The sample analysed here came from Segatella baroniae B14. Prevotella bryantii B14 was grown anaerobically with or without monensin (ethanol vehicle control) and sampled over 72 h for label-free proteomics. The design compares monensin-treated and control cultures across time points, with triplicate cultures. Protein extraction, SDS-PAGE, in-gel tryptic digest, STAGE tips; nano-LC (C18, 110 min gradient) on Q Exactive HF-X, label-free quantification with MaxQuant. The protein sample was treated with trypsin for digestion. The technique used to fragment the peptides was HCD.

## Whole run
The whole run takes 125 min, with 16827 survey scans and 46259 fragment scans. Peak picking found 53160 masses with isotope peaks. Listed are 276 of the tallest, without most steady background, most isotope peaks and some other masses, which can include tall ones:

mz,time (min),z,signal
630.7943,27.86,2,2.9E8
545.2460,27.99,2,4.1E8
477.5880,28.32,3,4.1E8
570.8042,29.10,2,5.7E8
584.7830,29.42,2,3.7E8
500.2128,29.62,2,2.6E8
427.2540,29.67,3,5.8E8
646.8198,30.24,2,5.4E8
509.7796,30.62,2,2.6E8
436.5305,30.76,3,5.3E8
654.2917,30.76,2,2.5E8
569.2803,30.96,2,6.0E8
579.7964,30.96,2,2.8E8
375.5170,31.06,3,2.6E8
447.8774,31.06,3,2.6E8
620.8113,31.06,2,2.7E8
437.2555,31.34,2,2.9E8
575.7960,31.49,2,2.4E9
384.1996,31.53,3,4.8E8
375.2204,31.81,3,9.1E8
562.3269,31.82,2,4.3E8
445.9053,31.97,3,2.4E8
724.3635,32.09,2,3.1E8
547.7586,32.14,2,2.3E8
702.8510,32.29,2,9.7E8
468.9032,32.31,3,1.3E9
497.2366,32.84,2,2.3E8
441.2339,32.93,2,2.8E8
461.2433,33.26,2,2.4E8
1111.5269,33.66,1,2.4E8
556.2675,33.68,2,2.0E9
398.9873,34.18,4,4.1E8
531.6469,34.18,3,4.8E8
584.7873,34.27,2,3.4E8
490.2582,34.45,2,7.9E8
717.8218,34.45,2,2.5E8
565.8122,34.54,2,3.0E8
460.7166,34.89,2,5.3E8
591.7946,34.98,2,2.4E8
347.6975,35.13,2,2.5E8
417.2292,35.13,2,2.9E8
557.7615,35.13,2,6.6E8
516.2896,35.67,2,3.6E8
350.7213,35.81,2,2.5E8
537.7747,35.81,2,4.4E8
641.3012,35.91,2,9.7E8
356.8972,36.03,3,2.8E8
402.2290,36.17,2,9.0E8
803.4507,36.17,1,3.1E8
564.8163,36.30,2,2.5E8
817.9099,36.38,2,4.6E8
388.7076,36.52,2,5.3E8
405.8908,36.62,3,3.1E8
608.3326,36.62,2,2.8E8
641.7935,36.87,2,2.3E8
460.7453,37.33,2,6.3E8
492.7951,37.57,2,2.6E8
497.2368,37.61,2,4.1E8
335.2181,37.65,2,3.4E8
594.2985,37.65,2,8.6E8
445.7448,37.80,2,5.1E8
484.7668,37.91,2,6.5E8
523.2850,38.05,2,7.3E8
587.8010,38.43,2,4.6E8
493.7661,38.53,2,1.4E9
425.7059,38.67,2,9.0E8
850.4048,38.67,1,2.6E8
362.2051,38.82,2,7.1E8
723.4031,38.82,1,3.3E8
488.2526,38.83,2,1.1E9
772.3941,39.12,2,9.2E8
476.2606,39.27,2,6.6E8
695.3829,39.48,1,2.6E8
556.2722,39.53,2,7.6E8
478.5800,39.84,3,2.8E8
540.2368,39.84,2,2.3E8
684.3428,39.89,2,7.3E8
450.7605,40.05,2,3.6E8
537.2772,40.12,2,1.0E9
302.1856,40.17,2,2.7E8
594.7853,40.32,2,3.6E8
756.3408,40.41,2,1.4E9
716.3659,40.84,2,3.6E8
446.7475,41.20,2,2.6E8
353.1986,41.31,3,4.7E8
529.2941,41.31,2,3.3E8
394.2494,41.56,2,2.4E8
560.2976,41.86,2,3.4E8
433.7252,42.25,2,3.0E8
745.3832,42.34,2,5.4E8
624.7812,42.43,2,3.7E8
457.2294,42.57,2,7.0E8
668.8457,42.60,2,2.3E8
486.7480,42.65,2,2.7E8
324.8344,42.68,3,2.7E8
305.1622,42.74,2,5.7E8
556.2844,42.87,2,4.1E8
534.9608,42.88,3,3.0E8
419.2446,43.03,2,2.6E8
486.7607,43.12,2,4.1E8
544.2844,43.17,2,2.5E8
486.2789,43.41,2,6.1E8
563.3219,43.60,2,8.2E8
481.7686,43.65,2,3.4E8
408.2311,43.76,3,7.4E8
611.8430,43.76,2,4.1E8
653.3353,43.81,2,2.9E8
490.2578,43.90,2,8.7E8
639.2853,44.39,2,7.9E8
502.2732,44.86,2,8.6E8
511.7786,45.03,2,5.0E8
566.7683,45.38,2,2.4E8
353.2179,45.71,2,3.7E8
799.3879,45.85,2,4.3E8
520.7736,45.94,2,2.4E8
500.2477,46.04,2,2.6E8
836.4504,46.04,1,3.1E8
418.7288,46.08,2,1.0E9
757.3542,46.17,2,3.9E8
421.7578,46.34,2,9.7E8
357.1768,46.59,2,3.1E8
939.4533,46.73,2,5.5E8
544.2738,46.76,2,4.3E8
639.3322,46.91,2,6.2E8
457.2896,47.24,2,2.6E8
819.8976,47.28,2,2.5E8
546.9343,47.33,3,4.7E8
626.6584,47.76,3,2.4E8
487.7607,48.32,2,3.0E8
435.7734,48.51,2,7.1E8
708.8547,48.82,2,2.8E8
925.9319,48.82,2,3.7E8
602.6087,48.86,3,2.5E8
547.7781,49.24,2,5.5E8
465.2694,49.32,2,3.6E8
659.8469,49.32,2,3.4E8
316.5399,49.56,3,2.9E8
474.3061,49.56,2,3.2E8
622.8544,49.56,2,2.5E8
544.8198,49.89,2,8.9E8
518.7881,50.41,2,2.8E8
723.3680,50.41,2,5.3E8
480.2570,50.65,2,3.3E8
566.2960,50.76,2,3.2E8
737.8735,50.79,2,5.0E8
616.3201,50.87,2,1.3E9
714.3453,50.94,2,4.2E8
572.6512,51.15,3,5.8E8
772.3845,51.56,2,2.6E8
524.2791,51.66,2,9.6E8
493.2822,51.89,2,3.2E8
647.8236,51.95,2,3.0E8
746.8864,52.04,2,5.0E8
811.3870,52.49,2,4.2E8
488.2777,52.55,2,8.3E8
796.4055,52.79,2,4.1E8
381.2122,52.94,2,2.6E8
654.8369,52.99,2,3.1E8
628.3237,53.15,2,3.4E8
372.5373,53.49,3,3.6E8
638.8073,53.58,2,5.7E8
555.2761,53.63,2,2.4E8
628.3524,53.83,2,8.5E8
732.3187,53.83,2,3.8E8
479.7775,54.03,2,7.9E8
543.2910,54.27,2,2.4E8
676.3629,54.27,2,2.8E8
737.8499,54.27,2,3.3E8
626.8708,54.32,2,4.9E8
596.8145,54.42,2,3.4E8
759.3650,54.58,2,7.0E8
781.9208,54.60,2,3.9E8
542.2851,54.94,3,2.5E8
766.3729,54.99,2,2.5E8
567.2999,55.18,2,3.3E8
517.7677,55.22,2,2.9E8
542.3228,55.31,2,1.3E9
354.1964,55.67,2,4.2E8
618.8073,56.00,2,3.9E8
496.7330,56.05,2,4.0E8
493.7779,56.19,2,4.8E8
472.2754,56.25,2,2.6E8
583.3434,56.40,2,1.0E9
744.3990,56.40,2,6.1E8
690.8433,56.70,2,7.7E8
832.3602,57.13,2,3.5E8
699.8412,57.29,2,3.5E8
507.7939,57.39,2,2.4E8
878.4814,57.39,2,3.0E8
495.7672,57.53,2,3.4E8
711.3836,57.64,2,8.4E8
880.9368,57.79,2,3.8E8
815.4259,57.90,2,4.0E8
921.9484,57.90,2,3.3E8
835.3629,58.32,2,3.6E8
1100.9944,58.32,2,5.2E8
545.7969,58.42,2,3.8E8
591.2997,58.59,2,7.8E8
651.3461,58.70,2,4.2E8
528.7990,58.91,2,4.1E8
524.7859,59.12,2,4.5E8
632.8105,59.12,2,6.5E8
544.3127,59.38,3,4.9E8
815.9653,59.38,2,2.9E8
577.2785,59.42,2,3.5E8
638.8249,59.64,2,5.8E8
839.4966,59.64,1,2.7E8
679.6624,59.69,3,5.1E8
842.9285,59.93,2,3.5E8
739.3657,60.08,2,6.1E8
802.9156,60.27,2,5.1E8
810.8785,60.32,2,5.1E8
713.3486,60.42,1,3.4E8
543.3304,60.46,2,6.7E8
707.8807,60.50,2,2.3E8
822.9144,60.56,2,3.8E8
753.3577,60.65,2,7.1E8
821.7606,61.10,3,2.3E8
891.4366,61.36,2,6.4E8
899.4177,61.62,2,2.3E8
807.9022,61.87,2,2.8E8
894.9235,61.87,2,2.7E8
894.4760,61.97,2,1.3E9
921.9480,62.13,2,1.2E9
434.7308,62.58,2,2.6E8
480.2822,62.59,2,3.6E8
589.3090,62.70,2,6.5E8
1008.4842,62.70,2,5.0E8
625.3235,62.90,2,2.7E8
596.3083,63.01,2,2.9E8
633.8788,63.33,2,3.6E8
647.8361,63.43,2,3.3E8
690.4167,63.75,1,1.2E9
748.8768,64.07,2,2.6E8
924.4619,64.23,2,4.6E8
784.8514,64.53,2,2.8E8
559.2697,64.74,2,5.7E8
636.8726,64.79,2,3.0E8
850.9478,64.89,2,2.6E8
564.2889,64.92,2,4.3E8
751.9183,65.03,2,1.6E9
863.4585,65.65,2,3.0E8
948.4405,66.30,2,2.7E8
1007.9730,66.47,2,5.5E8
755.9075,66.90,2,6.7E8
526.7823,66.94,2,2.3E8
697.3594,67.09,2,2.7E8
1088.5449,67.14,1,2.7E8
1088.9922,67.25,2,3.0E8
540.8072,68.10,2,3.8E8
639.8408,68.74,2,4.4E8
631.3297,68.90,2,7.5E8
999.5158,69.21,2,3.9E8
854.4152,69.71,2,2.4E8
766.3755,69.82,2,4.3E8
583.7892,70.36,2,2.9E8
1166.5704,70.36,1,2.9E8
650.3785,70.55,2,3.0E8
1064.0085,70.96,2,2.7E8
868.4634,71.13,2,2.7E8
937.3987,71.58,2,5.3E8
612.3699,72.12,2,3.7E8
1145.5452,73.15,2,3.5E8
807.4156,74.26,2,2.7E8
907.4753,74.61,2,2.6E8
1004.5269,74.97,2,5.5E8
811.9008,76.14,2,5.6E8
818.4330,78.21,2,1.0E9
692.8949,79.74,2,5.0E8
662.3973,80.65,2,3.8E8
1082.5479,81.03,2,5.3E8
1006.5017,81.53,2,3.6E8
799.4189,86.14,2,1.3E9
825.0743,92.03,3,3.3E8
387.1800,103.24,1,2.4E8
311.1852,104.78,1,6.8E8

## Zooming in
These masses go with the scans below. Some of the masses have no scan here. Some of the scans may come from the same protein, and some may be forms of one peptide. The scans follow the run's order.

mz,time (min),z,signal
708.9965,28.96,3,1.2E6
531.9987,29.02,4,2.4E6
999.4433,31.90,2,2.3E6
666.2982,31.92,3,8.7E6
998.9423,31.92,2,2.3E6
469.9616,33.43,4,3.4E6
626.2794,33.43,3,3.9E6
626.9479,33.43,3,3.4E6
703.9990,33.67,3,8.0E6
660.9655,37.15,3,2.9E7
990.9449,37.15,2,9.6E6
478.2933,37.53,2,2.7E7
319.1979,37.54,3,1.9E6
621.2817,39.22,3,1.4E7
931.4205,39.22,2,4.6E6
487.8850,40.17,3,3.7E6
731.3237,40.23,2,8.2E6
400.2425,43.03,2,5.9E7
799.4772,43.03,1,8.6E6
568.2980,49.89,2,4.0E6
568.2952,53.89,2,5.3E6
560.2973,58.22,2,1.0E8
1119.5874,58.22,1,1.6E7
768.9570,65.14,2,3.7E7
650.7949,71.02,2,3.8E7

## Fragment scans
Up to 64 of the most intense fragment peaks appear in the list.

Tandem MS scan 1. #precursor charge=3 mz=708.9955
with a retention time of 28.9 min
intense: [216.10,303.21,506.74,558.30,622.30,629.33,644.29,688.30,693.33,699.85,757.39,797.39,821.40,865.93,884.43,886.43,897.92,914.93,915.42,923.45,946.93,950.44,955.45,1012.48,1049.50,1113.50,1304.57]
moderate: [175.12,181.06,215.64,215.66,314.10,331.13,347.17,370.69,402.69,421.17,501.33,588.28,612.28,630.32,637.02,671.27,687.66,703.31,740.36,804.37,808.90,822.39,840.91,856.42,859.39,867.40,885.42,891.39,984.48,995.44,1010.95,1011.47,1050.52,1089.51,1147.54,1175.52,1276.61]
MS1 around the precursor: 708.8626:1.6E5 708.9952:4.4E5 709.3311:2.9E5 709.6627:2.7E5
Interpretation: SQDNSRPVQYEQAGM(ox)DRK (confidence 0.99)
Ions assigned: 303.21 = y2, 622.30 = y5, 693.33 = y6, 347.17 = y6^2+, 821.40 = y7, 950.44 = y8, 1113.50 = y9, 797.39 = y13^2+, 840.91 = y14^2+, 897.92 = y15^2+, 955.45 = y16^2+, 216.10 = b2, 331.13 = b3, 688.30 = b6, 884.43 = b8, 1012.48 = b9, 506.74 = b9^2+, 588.28 = b10^2+, 1304.57 = b11, 558.30 = y5-CH4SO, 629.33 = y6-CH4SO, 757.39 = y7-CH4SO, 804.37 = y7-NH3, 402.69 = y7-NH3^2+, 886.43 = y8-CH4SO, 1049.50 = y9-CH4SO, 612.28 = y10-H2O^2+, 865.93 = y15-CH4SO^2+, 923.45 = y16-CH4SO^2+, 946.93 = y16-NH3^2+, 1010.95 = y17-NH3^2+, 314.10 = b3-NH3, 671.27 = b6-NH3, 867.40 = b8-NH3, 687.66 = prec-CH4SO^3+, 421.17 = int QYE

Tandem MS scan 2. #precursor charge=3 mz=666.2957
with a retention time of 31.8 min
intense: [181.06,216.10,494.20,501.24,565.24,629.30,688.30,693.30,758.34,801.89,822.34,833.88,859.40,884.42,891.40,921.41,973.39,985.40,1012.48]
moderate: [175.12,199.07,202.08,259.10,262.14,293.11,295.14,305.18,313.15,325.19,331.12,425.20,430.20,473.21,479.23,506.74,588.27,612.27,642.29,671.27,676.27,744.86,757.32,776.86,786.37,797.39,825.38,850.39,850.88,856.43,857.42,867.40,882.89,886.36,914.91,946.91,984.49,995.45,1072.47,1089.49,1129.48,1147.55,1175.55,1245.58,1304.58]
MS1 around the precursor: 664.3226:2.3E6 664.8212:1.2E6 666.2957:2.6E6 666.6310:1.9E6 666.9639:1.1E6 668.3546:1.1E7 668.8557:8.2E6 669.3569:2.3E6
Compared with scan 1, this peptide measures about 128.10 Da lighter. The peaks in common include scan 1's b2, b3, b6, b8, b9, b9^2+, b10^2+ and b11. Moved by the same mass: scan 1's y2 to 175.12 (y1 here), y5 to 494.20 (y4 here), y6 to 565.24 (y5 here), y7 to 693.30 (y6 here), y8 to 822.34 (y7 here).
Interpretation: SQDNSRPVQYEQAGM(ox)DR (confidence 0.99)
Ions assigned: 175.12 = y1, 494.20 = y4, 565.24 = y5, 693.30 = y6, 822.34 = y7, 985.40 = y8, 776.86 = y13^2+, 833.88 = y14^2+, 891.40 = y15^2+, 216.10 = b2, 331.12 = b3, 688.30 = b6, 884.42 = b8, 1012.48 = b9, 506.74 = b9^2+, 1175.55 = b10, 588.27 = b10^2+, 1304.58 = b11, 430.20 = y4-CH4SO, 501.24 = y5-CH4SO, 629.30 = y6-CH4SO, 676.27 = y6-NH3, 758.34 = y7-CH4SO, 921.41 = y8-CH4SO, 1245.58 = y11-CH4SO, 744.86 = y13-CH4SO^2+, 801.89 = y14-CH4SO^2+, 859.40 = y15-CH4SO^2+, 882.89 = y15-NH3^2+, 946.91 = y16-NH3^2+, 199.07 = b2-NH3, 671.27 = b6-NH3, 867.40 = b8-NH3, 995.45 = b9-NH3, 856.43 = a8, 984.49 = a9, 1147.55 = a10, 202.08 = int NS, 293.11 = int YE, 325.19 = int PVQ, 473.21 = int DNSR

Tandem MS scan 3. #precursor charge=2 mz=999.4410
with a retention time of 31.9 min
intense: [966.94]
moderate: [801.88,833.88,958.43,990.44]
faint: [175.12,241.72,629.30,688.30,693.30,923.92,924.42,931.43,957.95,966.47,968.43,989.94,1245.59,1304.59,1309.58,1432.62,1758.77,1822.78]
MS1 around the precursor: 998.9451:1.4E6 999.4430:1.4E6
Interpretation: SQDNSRPVQYEQAGM(ox)DR with an M+1 precursor (confidence 0.90)
Ions assigned: 175.12 = y1, 693.30 = y6, 1309.58 = y11, 833.88 = y14^2+, 688.30 = b6, 1304.59 = b11, 1822.78 = b16, 629.30 = y6-CH4SO, 1245.59 = y11-CH4SO, 801.88 = y14-CH4SO^2+, 1758.77 = b16-CH4SO, 966.94 = prec-CH4SO^2+, 989.94 = prec-H2O^2+, 990.44 = prec-NH3^2+

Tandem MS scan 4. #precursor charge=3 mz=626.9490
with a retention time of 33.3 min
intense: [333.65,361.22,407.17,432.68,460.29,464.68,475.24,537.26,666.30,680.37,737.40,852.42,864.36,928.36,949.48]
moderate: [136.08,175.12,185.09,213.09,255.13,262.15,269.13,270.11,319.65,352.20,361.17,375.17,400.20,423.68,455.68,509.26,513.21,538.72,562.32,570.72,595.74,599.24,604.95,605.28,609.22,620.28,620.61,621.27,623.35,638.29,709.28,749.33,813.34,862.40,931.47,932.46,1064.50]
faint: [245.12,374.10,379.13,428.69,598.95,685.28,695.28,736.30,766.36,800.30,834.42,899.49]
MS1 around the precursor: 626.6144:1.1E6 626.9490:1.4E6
Interpretation: GADRHEM(ox)DPDGGYVVSR with an M+2 precursor (confidence 0.99)
Ions assigned: 175.12 = y1, 262.15 = y2, 361.22 = y3, 460.29 = y4, 623.35 = y5, 680.37 = y6, 737.40 = y7, 852.42 = y8, 949.48 = y9, 475.24 = y9^2+, 1064.50 = y10, 400.20 = b4, 537.26 = b5, 269.13 = b5^2+, 666.30 = b6, 333.65 = b6^2+, 407.17 = b7^2+, 928.36 = b8, 464.68 = b8^2+, 513.21 = b9^2+, 570.72 = b10^2+, 709.28 = b13^2+, 245.12 = y2-NH3, 834.42 = y8-H2O, 931.47 = y9-H2O, 749.33 = b7-CH4SO, 864.36 = b8-CH4SO, 455.68 = b8-H2O^2+, 509.26 = a5, 604.95 = prec-CH4SO^3+, 620.61 = prec-NH3^3+, 185.09 = int DP-CO, 213.09 = int DP, 270.11 = int PDG, 136.08 = immonium Y, 605.28 = prec-CH4SO^3+ isotope

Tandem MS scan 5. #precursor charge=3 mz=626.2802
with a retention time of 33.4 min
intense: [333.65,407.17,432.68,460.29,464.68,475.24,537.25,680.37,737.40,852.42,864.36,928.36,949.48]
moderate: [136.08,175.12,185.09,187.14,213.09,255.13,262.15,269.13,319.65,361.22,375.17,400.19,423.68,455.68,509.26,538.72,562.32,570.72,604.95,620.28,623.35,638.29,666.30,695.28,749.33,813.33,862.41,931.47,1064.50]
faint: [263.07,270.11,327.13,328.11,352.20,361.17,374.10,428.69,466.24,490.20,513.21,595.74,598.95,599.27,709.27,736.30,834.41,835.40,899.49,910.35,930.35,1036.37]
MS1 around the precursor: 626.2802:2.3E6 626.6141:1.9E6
Interpretation: GADRHEM(ox)DPDGGYVVSR (confidence 0.99)
Ions assigned: 175.12 = y1, 262.15 = y2, 361.22 = y3, 460.29 = y4, 623.35 = y5, 680.37 = y6, 737.40 = y7, 852.42 = y8, 949.48 = y9, 475.24 = y9^2+, 1064.50 = y10, 400.19 = b4, 537.25 = b5, 269.13 = b5^2+, 666.30 = b6, 333.65 = b6^2+, 813.33 = b7, 407.17 = b7^2+, 928.36 = b8, 464.68 = b8^2+, 513.21 = b9^2+, 570.72 = b10^2+, 709.27 = b13^2+, 834.41 = y8-H2O, 835.40 = y8-NH3, 931.47 = y9-H2O, 466.24 = y9-H2O^2+, 749.33 = b7-CH4SO, 864.36 = b8-CH4SO, 910.35 = b8-H2O, 455.68 = b8-H2O^2+, 509.26 = a5, 604.95 = prec-CH4SO^3+, 620.28 = prec-H2O^3+, 185.09 = int DP-CO, 213.09 = int DP, 263.07 = int M(ox)D, 270.11 = int PDG, 327.13 = int PDGG, 328.11 = int DPD, 136.08 = immonium Y

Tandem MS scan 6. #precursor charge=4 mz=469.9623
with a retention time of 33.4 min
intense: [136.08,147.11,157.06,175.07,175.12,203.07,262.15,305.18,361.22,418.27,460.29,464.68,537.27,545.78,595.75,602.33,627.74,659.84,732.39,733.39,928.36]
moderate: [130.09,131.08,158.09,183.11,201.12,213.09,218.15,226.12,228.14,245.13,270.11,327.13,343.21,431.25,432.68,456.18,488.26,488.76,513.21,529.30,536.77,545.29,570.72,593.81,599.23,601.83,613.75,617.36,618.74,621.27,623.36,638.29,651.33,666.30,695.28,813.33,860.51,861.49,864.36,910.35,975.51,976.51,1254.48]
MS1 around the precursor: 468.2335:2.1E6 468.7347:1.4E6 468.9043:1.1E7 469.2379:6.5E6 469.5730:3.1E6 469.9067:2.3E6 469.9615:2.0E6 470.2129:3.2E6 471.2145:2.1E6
Same neutral mass as scan 5, at another charge and at about the same time. The peaks in common include that scan's b8^2+, b9^2+, b10^2+, y1, y2, y3, y4 and y5.
Interpretation: GADRHEM(ox)DPDGGYVVSR (confidence 0.99)
Ions assigned: 175.12 = y1, 262.15 = y2, 361.22 = y3, 460.29 = y4, 623.36 = y5, 666.30 = b6, 813.33 = b7, 928.36 = b8, 464.68 = b8^2+, 513.21 = b9^2+, 570.72 = b10^2+, 599.23 = b11^2+, 1254.48 = b12, 627.74 = b12^2+, 158.09 = y1-NH3, 245.13 = y2-NH3, 343.21 = y3-H2O, 864.36 = b8-CH4SO, 910.35 = b8-H2O, 618.74 = b12-H2O^2+, 213.09 = int DP, 270.11 = int PDG, 327.13 = int PDGG, 136.08 = immonium Y
Likely also present: SDLNDKDAQLSAK (3+, m/z 468.90): 147.11 = y1, 203.07 = b2, 218.15 = y2, 305.18 = y3, 418.27 = y4, 617.36 = y6, 732.39 = y7, 975.51 = y9

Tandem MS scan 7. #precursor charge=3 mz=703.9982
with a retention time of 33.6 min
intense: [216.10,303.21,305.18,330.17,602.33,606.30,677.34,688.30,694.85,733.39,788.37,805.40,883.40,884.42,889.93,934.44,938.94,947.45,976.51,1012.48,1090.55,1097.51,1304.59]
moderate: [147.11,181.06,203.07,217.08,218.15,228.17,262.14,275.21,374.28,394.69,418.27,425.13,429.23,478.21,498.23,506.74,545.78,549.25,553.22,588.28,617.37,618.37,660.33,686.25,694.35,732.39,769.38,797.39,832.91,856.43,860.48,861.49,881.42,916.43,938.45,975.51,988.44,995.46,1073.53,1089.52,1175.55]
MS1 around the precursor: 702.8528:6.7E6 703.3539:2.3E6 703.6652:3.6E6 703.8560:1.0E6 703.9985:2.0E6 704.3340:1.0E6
Interpretation: SQDNSRPVQYEQAGMDRK with an M+1 precursor (confidence 0.99)
Ions assigned: 147.11 = y1, 303.21 = y2, 606.30 = y5, 677.34 = y6, 805.40 = y7, 934.44 = y8, 1097.51 = y9, 832.91 = y14^2+, 889.93 = y15^2+, 947.45 = y16^2+, 216.10 = b2, 688.30 = b6, 884.42 = b8, 1012.48 = b9, 506.74 = b9^2+, 1175.55 = b10, 588.28 = b10^2+, 1304.59 = b11, 330.17 = y6-H2O^2+, 788.37 = y7-NH3, 394.69 = y7-NH3^2+, 916.43 = y8-H2O, 881.42 = y15-NH3^2+, 938.45 = y16-H2O^2+, 938.94 = y16-NH3^2+, 995.46 = b9-NH3, 498.23 = b9-NH3^2+, 856.43 = a8

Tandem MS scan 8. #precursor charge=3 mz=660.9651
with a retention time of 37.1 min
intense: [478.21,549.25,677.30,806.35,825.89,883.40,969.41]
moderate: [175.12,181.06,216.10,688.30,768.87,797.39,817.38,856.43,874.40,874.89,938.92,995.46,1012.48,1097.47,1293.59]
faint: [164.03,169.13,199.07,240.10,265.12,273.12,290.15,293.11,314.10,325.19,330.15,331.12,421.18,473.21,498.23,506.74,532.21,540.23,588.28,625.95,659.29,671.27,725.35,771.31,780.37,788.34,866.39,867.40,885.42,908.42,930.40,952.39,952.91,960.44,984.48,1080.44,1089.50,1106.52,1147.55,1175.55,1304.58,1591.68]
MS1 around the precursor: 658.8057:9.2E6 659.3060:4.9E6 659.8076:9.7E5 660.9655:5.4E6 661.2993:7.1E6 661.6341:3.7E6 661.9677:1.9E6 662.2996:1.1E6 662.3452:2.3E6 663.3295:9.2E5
Compared with scan 2, this peptide measures about 15.99 Da lighter. Recurring here: that scan's b3, b6, b9, b9^2+, b10, b10^2+, b11 and y1. Shifted by that mass: that scan's y4 to 478.21, y5 to 549.25, y6 to 677.30, y7 to 806.35, y8 to 969.41.
Interpretation: SQDNSRPVQYEQAGMDR (confidence 0.99)
Ions assigned: 175.12 = y1, 290.15 = y2, 478.21 = y4, 549.25 = y5, 677.30 = y6, 806.35 = y7, 969.41 = y8, 1097.47 = y9, 1293.59 = y11, 725.35 = y12^2+, 768.87 = y13^2+, 825.89 = y14^2+, 883.40 = y15^2+, 216.10 = b2, 331.12 = b3, 688.30 = b6, 1012.48 = b9, 506.74 = b9^2+, 1175.55 = b10, 588.28 = b10^2+, 1304.58 = b11, 273.12 = y2-NH3, 532.21 = y5-NH3, 659.29 = y6-H2O, 330.15 = y6-H2O^2+, 788.34 = y7-H2O, 1080.44 = y9-NH3, 540.23 = y9-H2O^2+, 817.38 = y14-NH3^2+, 874.40 = y15-H2O^2+, 874.89 = y15-NH3^2+, 938.92 = y16-NH3^2+, 199.07 = b2-NH3, 314.10 = b3-NH3, 671.27 = b6-NH3, 867.40 = b8-NH3, 995.46 = b9-NH3, 498.23 = b9-NH3^2+, 984.48 = a9, 1147.55 = a10, 265.12 = int YE-CO, 293.11 = int YE, 325.19 = int PVQ, 473.21 = int DNSR

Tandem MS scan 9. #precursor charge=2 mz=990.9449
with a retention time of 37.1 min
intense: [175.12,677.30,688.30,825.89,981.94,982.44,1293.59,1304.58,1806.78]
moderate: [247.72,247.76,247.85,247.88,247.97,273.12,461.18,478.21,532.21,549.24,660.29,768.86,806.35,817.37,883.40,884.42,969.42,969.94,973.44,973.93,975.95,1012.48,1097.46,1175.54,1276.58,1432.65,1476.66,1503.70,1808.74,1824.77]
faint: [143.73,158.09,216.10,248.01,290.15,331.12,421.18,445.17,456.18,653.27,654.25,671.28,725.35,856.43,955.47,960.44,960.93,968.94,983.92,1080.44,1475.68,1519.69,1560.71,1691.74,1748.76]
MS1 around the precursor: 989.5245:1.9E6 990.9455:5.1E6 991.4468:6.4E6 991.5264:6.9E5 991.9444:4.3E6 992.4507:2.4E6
Same neutral mass as scan 8, at another charge and at about the same time. Recurring here: that scan's y7, y8, y9, y11, y12^2+, y13^2+, y14^2+ and y15^2+.
Interpretation: SQDNSRPVQYEQAGMDR (confidence 0.99)
Ions assigned: 175.12 = y1, 290.15 = y2, 421.18 = y3, 478.21 = y4, 549.24 = y5, 677.30 = y6, 806.35 = y7, 969.42 = y8, 1097.46 = y9, 1293.59 = y11, 725.35 = y12^2+, 768.86 = y13^2+, 825.89 = y14^2+, 883.40 = y15^2+, 216.10 = b2, 331.12 = b3, 445.17 = b4, 688.30 = b6, 884.42 = b8, 1012.48 = b9, 1175.54 = b10, 1304.58 = b11, 1432.65 = b12, 1503.70 = b13, 1560.71 = b14, 1691.74 = b15, 1806.78 = b16, 158.09 = y1-NH3, 273.12 = y2-NH3, 461.18 = y4-NH3, 1080.44 = y9-NH3, 1276.58 = y11-NH3, 1519.69 = y13-NH3, 817.37 = y14-NH3^2+, 1748.76 = y15-NH3, 671.28 = b6-NH3, 856.43 = a8, 1475.68 = a13, 981.94 = prec-H2O^2+, 982.44 = prec-NH3^2+

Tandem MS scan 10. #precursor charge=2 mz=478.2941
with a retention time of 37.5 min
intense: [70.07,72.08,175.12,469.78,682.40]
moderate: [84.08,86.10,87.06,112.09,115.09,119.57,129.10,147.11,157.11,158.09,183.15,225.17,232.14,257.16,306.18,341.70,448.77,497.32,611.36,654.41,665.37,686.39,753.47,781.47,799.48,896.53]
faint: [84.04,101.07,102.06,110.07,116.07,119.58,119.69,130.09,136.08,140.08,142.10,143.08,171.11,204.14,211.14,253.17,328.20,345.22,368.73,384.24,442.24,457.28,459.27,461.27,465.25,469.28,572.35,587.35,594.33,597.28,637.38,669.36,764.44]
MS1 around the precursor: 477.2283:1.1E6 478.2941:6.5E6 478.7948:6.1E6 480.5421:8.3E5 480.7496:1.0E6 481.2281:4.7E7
Interpretation: RLNINAVR (confidence 0.99)
Ions assigned: 175.12 = y1, 345.22 = y3, 459.27 = y4, 572.35 = y5, 686.39 = y6, 799.48 = y7, 384.24 = b3, 497.32 = b4, 611.36 = b5, 306.18 = b5^2+, 682.40 = b6, 341.70 = b6^2+, 781.47 = b7, 157.11 = y1-H2O, 158.09 = y1-NH3, 257.16 = y2-NH3, 328.20 = y3-NH3, 442.24 = y4-NH3, 669.36 = y6-NH3, 253.17 = b2-NH3, 594.33 = b5-NH3, 665.37 = b6-NH3, 764.44 = b7-NH3, 654.41 = a6, 753.47 = a7, 469.78 = prec-NH3^2+, 171.11 = int AV, 72.08 = immonium V, 86.10 = immonium L/I, 87.06 = immonium N, 112.09 = immonium R-NH3

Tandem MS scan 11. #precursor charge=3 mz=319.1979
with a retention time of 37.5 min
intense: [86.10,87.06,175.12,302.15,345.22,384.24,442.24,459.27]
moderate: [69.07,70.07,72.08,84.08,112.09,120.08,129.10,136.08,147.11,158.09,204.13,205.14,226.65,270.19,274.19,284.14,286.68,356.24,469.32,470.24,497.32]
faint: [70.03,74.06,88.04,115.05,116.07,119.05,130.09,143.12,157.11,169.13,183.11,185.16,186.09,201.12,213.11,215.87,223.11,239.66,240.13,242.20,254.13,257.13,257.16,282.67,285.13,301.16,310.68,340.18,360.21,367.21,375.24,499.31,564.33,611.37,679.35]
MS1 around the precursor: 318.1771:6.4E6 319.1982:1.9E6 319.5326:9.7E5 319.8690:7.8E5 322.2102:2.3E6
Same neutral mass as scan 10, in a different charge state and at about the same time. The peaks in common include that scan's b3, b4, y1, y3 and y4.
Interpretation: RLNINAVR (confidence 0.99)
Ions assigned: 175.12 = y1, 274.19 = y2, 345.22 = y3, 459.27 = y4, 270.19 = b2, 384.24 = b3, 497.32 = b4, 157.11 = y1-H2O, 158.09 = y1-NH3, 257.16 = y2-NH3, 442.24 = y4-NH3, 367.21 = b3-NH3, 242.20 = a2, 356.24 = a3, 469.32 = a4, 186.09 = int NA, 72.08 = immonium V, 86.10 = immonium L/I, 87.06 = immonium N, 112.09 = immonium R-NH3

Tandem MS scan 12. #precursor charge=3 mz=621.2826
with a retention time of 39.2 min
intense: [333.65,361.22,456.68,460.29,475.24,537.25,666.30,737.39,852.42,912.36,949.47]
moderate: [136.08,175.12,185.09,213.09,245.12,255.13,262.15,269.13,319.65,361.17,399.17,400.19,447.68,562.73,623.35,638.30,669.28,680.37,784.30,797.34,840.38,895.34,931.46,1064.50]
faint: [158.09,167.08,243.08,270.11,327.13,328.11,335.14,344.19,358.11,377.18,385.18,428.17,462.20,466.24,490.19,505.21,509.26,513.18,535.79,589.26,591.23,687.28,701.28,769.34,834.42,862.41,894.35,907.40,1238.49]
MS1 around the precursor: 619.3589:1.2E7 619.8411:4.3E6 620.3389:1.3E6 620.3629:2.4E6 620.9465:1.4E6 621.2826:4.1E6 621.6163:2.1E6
Interpretation: GADRHEMDPDGGYVVSR with an M+1 precursor (confidence 0.99)
Ions assigned: 175.12 = y1, 262.15 = y2, 361.22 = y3, 460.29 = y4, 623.35 = y5, 680.37 = y6, 737.39 = y7, 852.42 = y8, 949.47 = y9, 475.24 = y9^2+, 1064.50 = y10, 400.19 = b4, 537.25 = b5, 269.13 = b5^2+, 666.30 = b6, 333.65 = b6^2+, 797.34 = b7, 399.17 = b7^2+, 912.36 = b8, 456.68 = b8^2+, 505.21 = b9^2+, 562.73 = b10^2+, 591.23 = b11^2+, 1238.49 = b12, 701.28 = b13^2+, 158.09 = y1-NH3, 245.12 = y2-NH3, 344.19 = y3-NH3, 834.42 = y8-H2O, 931.46 = y9-H2O, 466.24 = y9-H2O^2+, 894.35 = b8-H2O, 895.34 = b8-NH3, 447.68 = b8-H2O^2+, 509.26 = a5, 638.30 = a6, 769.34 = a7, 185.09 = int DP-CO, 213.09 = int DP, 270.11 = int PDG, 327.13 = int PDGG, 328.11 = int DPD, 377.18 = int GGYV, 490.19 = int PDGGY, 513.18 = int HEMD, 589.26 = int PDGGYV, 136.08 = immonium Y

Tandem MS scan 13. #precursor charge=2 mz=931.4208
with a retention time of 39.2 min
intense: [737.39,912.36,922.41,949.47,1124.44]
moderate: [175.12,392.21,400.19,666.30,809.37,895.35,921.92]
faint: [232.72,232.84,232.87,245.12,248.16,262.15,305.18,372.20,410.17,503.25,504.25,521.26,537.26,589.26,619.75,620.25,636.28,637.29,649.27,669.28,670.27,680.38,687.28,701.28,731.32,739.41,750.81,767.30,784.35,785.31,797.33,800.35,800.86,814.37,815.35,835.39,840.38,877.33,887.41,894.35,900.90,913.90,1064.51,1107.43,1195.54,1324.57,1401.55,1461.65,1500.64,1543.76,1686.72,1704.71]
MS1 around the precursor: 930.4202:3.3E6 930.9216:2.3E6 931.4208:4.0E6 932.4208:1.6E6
Interpretation: GADRHEMDPDGGYVVSR with an M+1 precursor (confidence 0.99)
Ions assigned: 175.12 = y1, 262.15 = y2, 680.38 = y6, 737.39 = y7, 949.47 = y9, 1064.51 = y10, 1195.54 = y11, 1324.57 = y12, 1461.65 = y13, 731.32 = y13^2+, 809.37 = y14^2+, 400.19 = b4, 666.30 = b6, 797.33 = b7, 912.36 = b8, 1124.44 = b10, 619.75 = b12^2+, 1401.55 = b13, 701.28 = b13^2+, 750.81 = b14^2+, 800.35 = b15^2+, 1686.72 = b16, 245.12 = y2-NH3, 835.39 = y8-NH3, 800.86 = y14-NH3^2+, 649.27 = b6-NH3, 894.35 = b8-H2O, 1107.43 = b10-NH3, 372.20 = a4, 921.92 = prec-H2O^2+, 922.41 = prec-NH3^2+, 620.25 = b12^2+ isotope, 895.35 = b8-H2O isotope

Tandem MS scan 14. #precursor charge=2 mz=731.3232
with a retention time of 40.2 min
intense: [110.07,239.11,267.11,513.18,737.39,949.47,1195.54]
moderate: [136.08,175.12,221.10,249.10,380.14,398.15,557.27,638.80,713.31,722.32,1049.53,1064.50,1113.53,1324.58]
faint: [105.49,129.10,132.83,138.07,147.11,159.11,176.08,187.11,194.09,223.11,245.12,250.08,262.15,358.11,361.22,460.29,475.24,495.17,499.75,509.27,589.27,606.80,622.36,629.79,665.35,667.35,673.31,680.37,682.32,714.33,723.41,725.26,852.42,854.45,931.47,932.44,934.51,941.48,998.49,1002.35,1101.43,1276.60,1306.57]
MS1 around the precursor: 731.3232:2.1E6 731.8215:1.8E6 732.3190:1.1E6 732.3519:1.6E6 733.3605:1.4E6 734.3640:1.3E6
Compared with scan 5, the neutral mass is about 415.19 Da lighter. The peaks in common include that scan's y3, y4, y6, y7, y8, y9, y9^2+ and y10. Shifted by that mass: scan 5's b7 to 398.15 (b3 here), b8 to 513.18 (b4 here).
Interpretation: HEMDPDGGYVVSR (confidence 0.99)
Ions assigned: 175.12 = y1, 262.15 = y2, 361.22 = y3, 460.29 = y4, 680.37 = y6, 737.39 = y7, 852.42 = y8, 949.47 = y9, 475.24 = y9^2+, 1064.50 = y10, 1195.54 = y11, 1324.58 = y12, 267.11 = b2, 398.15 = b3, 513.18 = b4, 725.26 = b6, 1002.35 = b9, 1101.43 = b10, 245.12 = y2-NH3, 931.47 = y9-H2O, 932.44 = y9-NH3, 589.27 = y11-H2O^2+, 1306.57 = y12-H2O, 249.10 = b2-H2O, 380.14 = b3-H2O, 495.17 = b4-H2O, 239.11 = a2, 722.32 = prec-H2O^2+, 159.11 = int VS-CO, 187.11 = int VS, 110.07 = immonium H, 136.08 = immonium Y

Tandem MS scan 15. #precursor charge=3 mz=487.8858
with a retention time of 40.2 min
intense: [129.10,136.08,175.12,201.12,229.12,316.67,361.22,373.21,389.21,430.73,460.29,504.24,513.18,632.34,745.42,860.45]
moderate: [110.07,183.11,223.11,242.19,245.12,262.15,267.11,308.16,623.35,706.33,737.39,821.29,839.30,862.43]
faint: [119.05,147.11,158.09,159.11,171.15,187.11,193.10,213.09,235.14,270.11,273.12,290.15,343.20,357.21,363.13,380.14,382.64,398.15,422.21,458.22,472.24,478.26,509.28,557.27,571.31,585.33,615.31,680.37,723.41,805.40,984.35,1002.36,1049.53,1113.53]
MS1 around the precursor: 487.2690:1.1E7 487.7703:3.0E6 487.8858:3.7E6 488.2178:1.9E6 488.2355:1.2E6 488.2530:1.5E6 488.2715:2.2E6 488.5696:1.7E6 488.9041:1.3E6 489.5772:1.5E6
The same neutral mass as scan 14, at another charge and at about the same time. Recurring here: scan 14's b4, b9, y1, y2, y3, y4, y6 and y7.
Interpretation: HEMDPDGGYVVSR (confidence 0.99)
Ions assigned: 175.12 = y1, 262.15 = y2, 361.22 = y3, 460.29 = y4, 623.35 = y5, 680.37 = y6, 737.39 = y7, 267.11 = b2, 398.15 = b3, 513.18 = b4, 363.13 = b6^2+, 839.30 = b8, 1002.36 = b9, 158.09 = y1-NH3, 245.12 = y2-NH3, 380.14 = b3-H2O, 382.64 = b7-H2O^2+, 821.29 = b8-H2O, 984.35 = b9-H2O, 270.11 = int PDG, 110.07 = immonium H, 136.08 = immonium Y
Likely also present: IDIKDVDR (2+, m/z 487.27): 229.12 = b2, 290.15 = y2, 389.21 = y3, 504.24 = y4, 585.33 = b5, 632.34 = y5, 745.42 = y6, 860.45 = y7

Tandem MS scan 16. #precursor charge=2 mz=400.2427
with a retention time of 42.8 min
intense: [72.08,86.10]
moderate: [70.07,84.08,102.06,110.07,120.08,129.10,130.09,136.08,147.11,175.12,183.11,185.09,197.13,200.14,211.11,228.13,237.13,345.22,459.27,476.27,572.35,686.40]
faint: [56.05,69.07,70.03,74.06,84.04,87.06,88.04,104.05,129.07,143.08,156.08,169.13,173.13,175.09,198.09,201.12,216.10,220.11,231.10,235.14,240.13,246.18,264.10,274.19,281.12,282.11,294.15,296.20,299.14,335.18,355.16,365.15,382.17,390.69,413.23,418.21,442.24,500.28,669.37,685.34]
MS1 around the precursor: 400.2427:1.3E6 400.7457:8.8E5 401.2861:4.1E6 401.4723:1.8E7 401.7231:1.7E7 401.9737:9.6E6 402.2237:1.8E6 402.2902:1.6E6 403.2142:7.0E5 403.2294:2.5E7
Against scan 11, this peptide measures about 156.10 Da lighter. The peaks in common include that scan's y1, y2, y3 and y4. Moved by the same mass: that scan's b3 to 228.13 (b2 here).
Interpretation: LNINAVR (confidence 0.99)
Ions assigned: 175.12 = y1, 274.19 = y2, 345.22 = y3, 459.27 = y4, 572.35 = y5, 686.40 = y6, 228.13 = b2, 442.24 = y4-NH3, 669.37 = y6-NH3, 211.11 = b2-NH3, 200.14 = a2, 72.08 = immonium V, 86.10 = immonium L/I, 87.06 = immonium N

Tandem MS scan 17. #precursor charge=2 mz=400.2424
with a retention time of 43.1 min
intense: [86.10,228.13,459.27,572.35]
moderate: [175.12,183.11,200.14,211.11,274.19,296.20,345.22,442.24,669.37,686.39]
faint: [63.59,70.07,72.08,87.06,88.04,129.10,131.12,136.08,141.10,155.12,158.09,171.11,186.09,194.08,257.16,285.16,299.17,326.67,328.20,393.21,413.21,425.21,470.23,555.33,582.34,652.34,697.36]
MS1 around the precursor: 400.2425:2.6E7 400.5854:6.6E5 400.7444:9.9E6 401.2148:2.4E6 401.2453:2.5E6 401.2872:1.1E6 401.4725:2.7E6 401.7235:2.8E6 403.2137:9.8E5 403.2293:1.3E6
The same precursor as scan 16 and at about the same time. The peaks in common include that scan's b2, y1, y2, y3, y4, y5 and y6.
Interpretation: LNINAVR (confidence 0.99)
Ions assigned: 175.12 = y1, 274.19 = y2, 345.22 = y3, 459.27 = y4, 572.35 = y5, 686.39 = y6, 228.13 = b2, 158.09 = y1-NH3, 257.16 = y2-NH3, 328.20 = y3-NH3, 442.24 = y4-NH3, 555.33 = y5-NH3, 669.37 = y6-NH3, 211.11 = b2-NH3, 200.14 = a2, 171.11 = int AV, 186.09 = int NA, 285.16 = int NAV, 299.17 = int INA, 413.21 = int NINA, 72.08 = immonium V, 86.10 = immonium L/I, 87.06 = immonium N

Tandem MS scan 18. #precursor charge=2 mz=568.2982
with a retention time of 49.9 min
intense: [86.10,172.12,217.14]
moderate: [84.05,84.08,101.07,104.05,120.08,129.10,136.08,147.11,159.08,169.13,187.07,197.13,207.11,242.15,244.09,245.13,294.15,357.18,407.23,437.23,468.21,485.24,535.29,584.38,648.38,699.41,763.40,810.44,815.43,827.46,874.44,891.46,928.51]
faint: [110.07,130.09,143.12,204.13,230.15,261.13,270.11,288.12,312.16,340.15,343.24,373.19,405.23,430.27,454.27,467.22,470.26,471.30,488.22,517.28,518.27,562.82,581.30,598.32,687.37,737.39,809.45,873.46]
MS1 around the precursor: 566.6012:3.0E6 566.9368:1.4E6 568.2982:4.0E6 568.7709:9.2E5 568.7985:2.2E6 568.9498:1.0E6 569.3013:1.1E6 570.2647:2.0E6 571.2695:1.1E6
Interpretation: MIQDIQIM(ox)K (confidence 0.99)
Ions assigned: 147.11 = y1, 294.15 = y2, 407.23 = y3, 535.29 = y4, 648.38 = y5, 763.40 = y6, 891.46 = y7, 245.13 = b2, 373.19 = b3, 488.22 = b4, 129.10 = y1-H2O, 130.09 = y1-NH3, 230.15 = y2-CH4SO, 343.24 = y3-CH4SO, 471.30 = y4-CH4SO, 517.28 = y4-H2O, 518.27 = y4-NH3, 584.38 = y5-CH4SO, 699.41 = y6-CH4SO, 827.46 = y7-CH4SO, 873.46 = y7-H2O, 874.44 = y7-NH3, 437.23 = y7-H2O^2+, 217.14 = a2, 242.15 = int IQ, 244.09 = int QD, 261.13 = int IM(ox), 357.18 = int IQD, 470.26 = int IQDI, 485.24 = int QDIQ, 84.05 = immonium Q-NH3, 84.08 = immonium K-NH3, 86.10 = immonium L/I, 101.07 = immonium Q, 104.05 = immonium M

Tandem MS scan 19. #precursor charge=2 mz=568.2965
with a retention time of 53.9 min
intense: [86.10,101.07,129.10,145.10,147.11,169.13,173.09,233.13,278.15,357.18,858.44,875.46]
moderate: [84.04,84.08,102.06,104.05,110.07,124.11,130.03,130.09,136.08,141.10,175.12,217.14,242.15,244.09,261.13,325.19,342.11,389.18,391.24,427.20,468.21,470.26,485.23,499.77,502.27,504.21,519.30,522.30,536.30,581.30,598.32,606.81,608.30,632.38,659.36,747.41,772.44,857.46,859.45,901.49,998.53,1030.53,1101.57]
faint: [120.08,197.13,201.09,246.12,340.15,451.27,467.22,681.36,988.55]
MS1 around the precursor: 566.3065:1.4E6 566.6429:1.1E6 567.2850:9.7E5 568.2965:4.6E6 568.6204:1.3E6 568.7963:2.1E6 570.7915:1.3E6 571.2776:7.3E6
Interpretation: M(ox)IQDIQIMK (confidence 0.99)
Ions assigned: 147.11 = y1, 278.15 = y2, 391.24 = y3, 519.30 = y4, 632.38 = y5, 747.41 = y6, 875.46 = y7, 988.55 = y8, 261.13 = b2, 389.18 = b3, 504.21 = b4, 858.44 = b7, 129.10 = y1-H2O, 130.09 = y1-NH3, 502.27 = y4-NH3, 857.46 = y7-H2O, 197.13 = b2-CH4SO, 325.19 = b3-CH4SO, 681.36 = b6-CH4SO, 233.13 = a2, 536.30 = prec-CH4SO^2+, 242.15 = int IQ, 244.09 = int QD, 357.18 = int IQD, 470.26 = int IQDI, 485.23 = int QDIQ, 84.04 = immonium Q-NH3, 84.08 = immonium K-NH3, 86.10 = immonium L/I, 101.07 = immonium Q, 104.05 = immonium M

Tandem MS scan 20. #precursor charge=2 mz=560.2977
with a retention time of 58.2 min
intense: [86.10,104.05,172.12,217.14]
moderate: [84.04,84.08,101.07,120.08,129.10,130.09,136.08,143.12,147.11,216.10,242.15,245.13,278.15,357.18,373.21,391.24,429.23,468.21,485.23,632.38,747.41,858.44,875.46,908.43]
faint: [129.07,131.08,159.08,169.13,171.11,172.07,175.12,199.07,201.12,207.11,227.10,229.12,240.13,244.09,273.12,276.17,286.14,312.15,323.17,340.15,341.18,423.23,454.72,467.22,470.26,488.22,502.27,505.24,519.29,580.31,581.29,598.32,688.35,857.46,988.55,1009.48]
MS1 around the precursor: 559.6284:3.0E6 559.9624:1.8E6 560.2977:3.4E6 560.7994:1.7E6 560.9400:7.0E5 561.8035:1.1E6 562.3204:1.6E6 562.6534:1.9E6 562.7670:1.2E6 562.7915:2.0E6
Compared with scan 19, the neutral mass is about 16.00 Da lighter. Recurring here: scan 19's y1, y2, y3, y4, y5, y6, y7 and y8. Moved by the same mass: that scan's b2 to 245.13, b4 to 488.22.
Interpretation: MIQDIQIMK (confidence 0.99)
Ions assigned: 147.11 = y1, 278.15 = y2, 391.24 = y3, 519.29 = y4, 632.38 = y5, 747.41 = y6, 875.46 = y7, 988.55 = y8, 245.13 = b2, 488.22 = b4, 129.10 = y1-H2O, 130.09 = y1-NH3, 502.27 = y4-NH3, 857.46 = y7-H2O, 858.44 = y7-NH3, 429.23 = y7-H2O^2+, 217.14 = a2, 201.12 = int DI-CO, 229.12 = int DI, 242.15 = int IQ, 244.09 = int QD, 357.18 = int IQD, 470.26 = int IQDI, 485.23 = int QDIQ, 84.04 = immonium Q-NH3, 84.08 = immonium K-NH3, 86.10 = immonium L/I, 101.07 = immonium Q, 104.05 = immonium M
Likely also present: TNGLGDLTGYQHFTR (3+, m/z 560.61): 175.12 = y1, 216.10 = b2, 273.12 = b3, 276.17 = y2, 423.23 = y3, 688.35 = y5, 908.43 = y7, 1009.48 = y8

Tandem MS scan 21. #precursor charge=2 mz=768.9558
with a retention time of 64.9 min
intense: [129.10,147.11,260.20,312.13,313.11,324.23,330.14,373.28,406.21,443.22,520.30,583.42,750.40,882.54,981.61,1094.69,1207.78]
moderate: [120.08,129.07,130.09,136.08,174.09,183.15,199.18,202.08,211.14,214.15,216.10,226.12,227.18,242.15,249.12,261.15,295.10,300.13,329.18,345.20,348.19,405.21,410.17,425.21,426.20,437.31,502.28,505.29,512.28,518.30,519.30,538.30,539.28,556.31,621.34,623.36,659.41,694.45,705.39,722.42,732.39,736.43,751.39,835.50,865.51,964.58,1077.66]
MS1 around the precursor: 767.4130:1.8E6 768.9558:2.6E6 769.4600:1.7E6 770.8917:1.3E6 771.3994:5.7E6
Interpretation: NSQLLVNGQPILIK (confidence 0.99)
Ions assigned: 147.11 = y1, 260.20 = y2, 373.28 = y3, 583.42 = y5, 882.54 = y8, 981.61 = y9, 1094.69 = y10, 1207.78 = y11, 202.08 = b2, 330.14 = b3, 443.22 = b4, 556.31 = b5, 129.10 = y1-H2O, 130.09 = y1-NH3, 694.45 = y6-NH3, 865.51 = y8-NH3, 964.58 = y9-NH3, 1077.66 = y10-NH3, 312.13 = b3-H2O, 313.11 = b3-NH3, 425.21 = b4-H2O, 426.20 = b4-NH3, 538.30 = b5-H2O, 539.28 = b5-NH3, 174.09 = a2, 183.15 = int PI-CO, 199.18 = int LL-CO, 211.14 = int PI, 214.15 = int QL-CO, 216.10 = int SQ, 226.12 = int QP, 227.18 = int LL, 242.15 = int QL, 300.13 = int NGQ, 324.23 = int PIL, 329.18 = int SQL, 437.31 = int PILI

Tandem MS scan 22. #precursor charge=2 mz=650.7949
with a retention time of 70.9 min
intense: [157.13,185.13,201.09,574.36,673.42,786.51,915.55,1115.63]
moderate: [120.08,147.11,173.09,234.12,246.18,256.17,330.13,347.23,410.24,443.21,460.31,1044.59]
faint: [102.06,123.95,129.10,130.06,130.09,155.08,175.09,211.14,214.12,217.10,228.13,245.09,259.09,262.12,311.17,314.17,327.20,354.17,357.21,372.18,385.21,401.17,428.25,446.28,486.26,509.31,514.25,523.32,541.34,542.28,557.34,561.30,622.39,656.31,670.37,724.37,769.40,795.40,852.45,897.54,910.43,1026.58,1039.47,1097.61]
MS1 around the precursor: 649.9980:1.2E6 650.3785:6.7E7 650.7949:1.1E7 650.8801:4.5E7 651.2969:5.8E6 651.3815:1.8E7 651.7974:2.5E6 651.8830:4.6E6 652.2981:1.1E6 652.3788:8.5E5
Interpretation: NFEDAYDWIK (confidence 0.90)
Ions assigned: 147.11 = y1, 446.28 = y3, 561.30 = y4, 724.37 = y5, 795.40 = y6, 910.43 = y7, 1039.47 = y8, 262.12 = b2, 129.10 = y1-H2O, 130.09 = y1-NH3, 245.09 = b2-NH3, 234.12 = a2, 102.06 = immonium E, 120.08 = immonium F

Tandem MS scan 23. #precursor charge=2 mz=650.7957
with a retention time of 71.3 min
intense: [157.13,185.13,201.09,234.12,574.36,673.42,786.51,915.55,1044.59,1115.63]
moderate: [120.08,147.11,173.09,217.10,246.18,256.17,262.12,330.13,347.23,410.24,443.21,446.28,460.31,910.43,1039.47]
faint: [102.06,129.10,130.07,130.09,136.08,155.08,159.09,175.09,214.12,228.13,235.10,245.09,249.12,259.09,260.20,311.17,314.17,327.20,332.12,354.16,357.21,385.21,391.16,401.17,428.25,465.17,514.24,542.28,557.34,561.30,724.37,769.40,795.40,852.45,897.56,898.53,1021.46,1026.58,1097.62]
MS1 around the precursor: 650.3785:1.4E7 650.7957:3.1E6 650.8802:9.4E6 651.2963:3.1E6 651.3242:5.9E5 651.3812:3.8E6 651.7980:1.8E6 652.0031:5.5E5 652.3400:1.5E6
The same precursor as scan 22 and at about the same time. Recurring here: scan 22's b2, y1, y3, y4, y5, y6, y7 and y8.
Interpretation: NFEDAYDWIK (confidence 0.99)
Ions assigned: 147.11 = y1, 260.20 = y2, 446.28 = y3, 561.30 = y4, 724.37 = y5, 795.40 = y6, 910.43 = y7, 1039.47 = y8, 262.12 = b2, 391.16 = b3, 129.10 = y1-H2O, 130.09 = y1-NH3, 1021.46 = y8-H2O, 245.09 = b2-NH3, 234.12 = a2, 102.06 = immonium E, 120.08 = immonium F, 136.08 = immonium Y, 159.09 = immonium W

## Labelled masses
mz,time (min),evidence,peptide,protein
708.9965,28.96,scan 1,SQDNSRPVQYEQAGM(ox)DRK,Beta-galactosidase (D8DW02)
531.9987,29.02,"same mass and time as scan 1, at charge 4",SQDNSRPVQYEQAGM(ox)DRK,Beta-galactosidase (D8DW02)
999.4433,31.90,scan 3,SQDNSRPVQYEQAGM(ox)DR with an M+1 precursor,Beta-galactosidase (D8DW02)
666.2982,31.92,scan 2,SQDNSRPVQYEQAGM(ox)DR,Beta-galactosidase (D8DW02)
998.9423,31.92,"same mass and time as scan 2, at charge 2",SQDNSRPVQYEQAGM(ox)DR,Beta-galactosidase (D8DW02)
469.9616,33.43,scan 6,GADRHEM(ox)DPDGGYVVSR,Beta-galactosidase (D8DW02)
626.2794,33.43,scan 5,GADRHEM(ox)DPDGGYVVSR,Beta-galactosidase (D8DW02)
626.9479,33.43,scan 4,GADRHEM(ox)DPDGGYVVSR with an M+2 precursor,Beta-galactosidase (D8DW02)
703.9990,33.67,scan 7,SQDNSRPVQYEQAGMDRK with an M+1 precursor,Beta-galactosidase (D8DW02)
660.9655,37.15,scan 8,SQDNSRPVQYEQAGMDR,Beta-galactosidase (D8DW02)
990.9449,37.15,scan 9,SQDNSRPVQYEQAGMDR,Beta-galactosidase (D8DW02)
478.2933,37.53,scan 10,RLNINAVR,Beta-galactosidase (D8DW02)
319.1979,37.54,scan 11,RLNINAVR,Beta-galactosidase (D8DW02)
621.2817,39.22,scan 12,GADRHEMDPDGGYVVSR with an M+1 precursor,Beta-galactosidase (D8DW02)
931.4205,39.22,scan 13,GADRHEMDPDGGYVVSR with an M+1 precursor,Beta-galactosidase (D8DW02)
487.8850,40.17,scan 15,HEMDPDGGYVVSR,Beta-galactosidase (D8DW02)
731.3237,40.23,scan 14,HEMDPDGGYVVSR,Beta-galactosidase (D8DW02)
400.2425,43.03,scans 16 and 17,LNINAVR,Beta-galactosidase (D8DW02)
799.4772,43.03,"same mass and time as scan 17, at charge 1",LNINAVR,Beta-galactosidase (D8DW02)
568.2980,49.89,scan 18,MIQDIQIM(ox)K,Beta-galactosidase (D8DW02)
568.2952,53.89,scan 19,M(ox)IQDIQIMK,Beta-galactosidase (D8DW02)
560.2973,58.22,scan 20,MIQDIQIMK,Beta-galactosidase (D8DW02)
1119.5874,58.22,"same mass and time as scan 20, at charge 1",MIQDIQIMK,Beta-galactosidase (D8DW02)
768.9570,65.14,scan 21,NSQLLVNGQPILIK,Beta-galactosidase (D8DW02)
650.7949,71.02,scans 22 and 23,NFEDAYDWIK,Beta-galactosidase (D8DW02)

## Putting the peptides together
- Scans 1, 2, 3, 4, 5, 6, 7, 8, 9, 10, 11, 12, 13, 14, 15, 16, 17, 18, 19, 20, 21, 22 and 23: 9 peptides of Beta-galactosidase (PBR_1723, D8DW02, Segatella baroniae). These scans cover residues 359-389, 392-408 and 488-515 of its 1064 residues.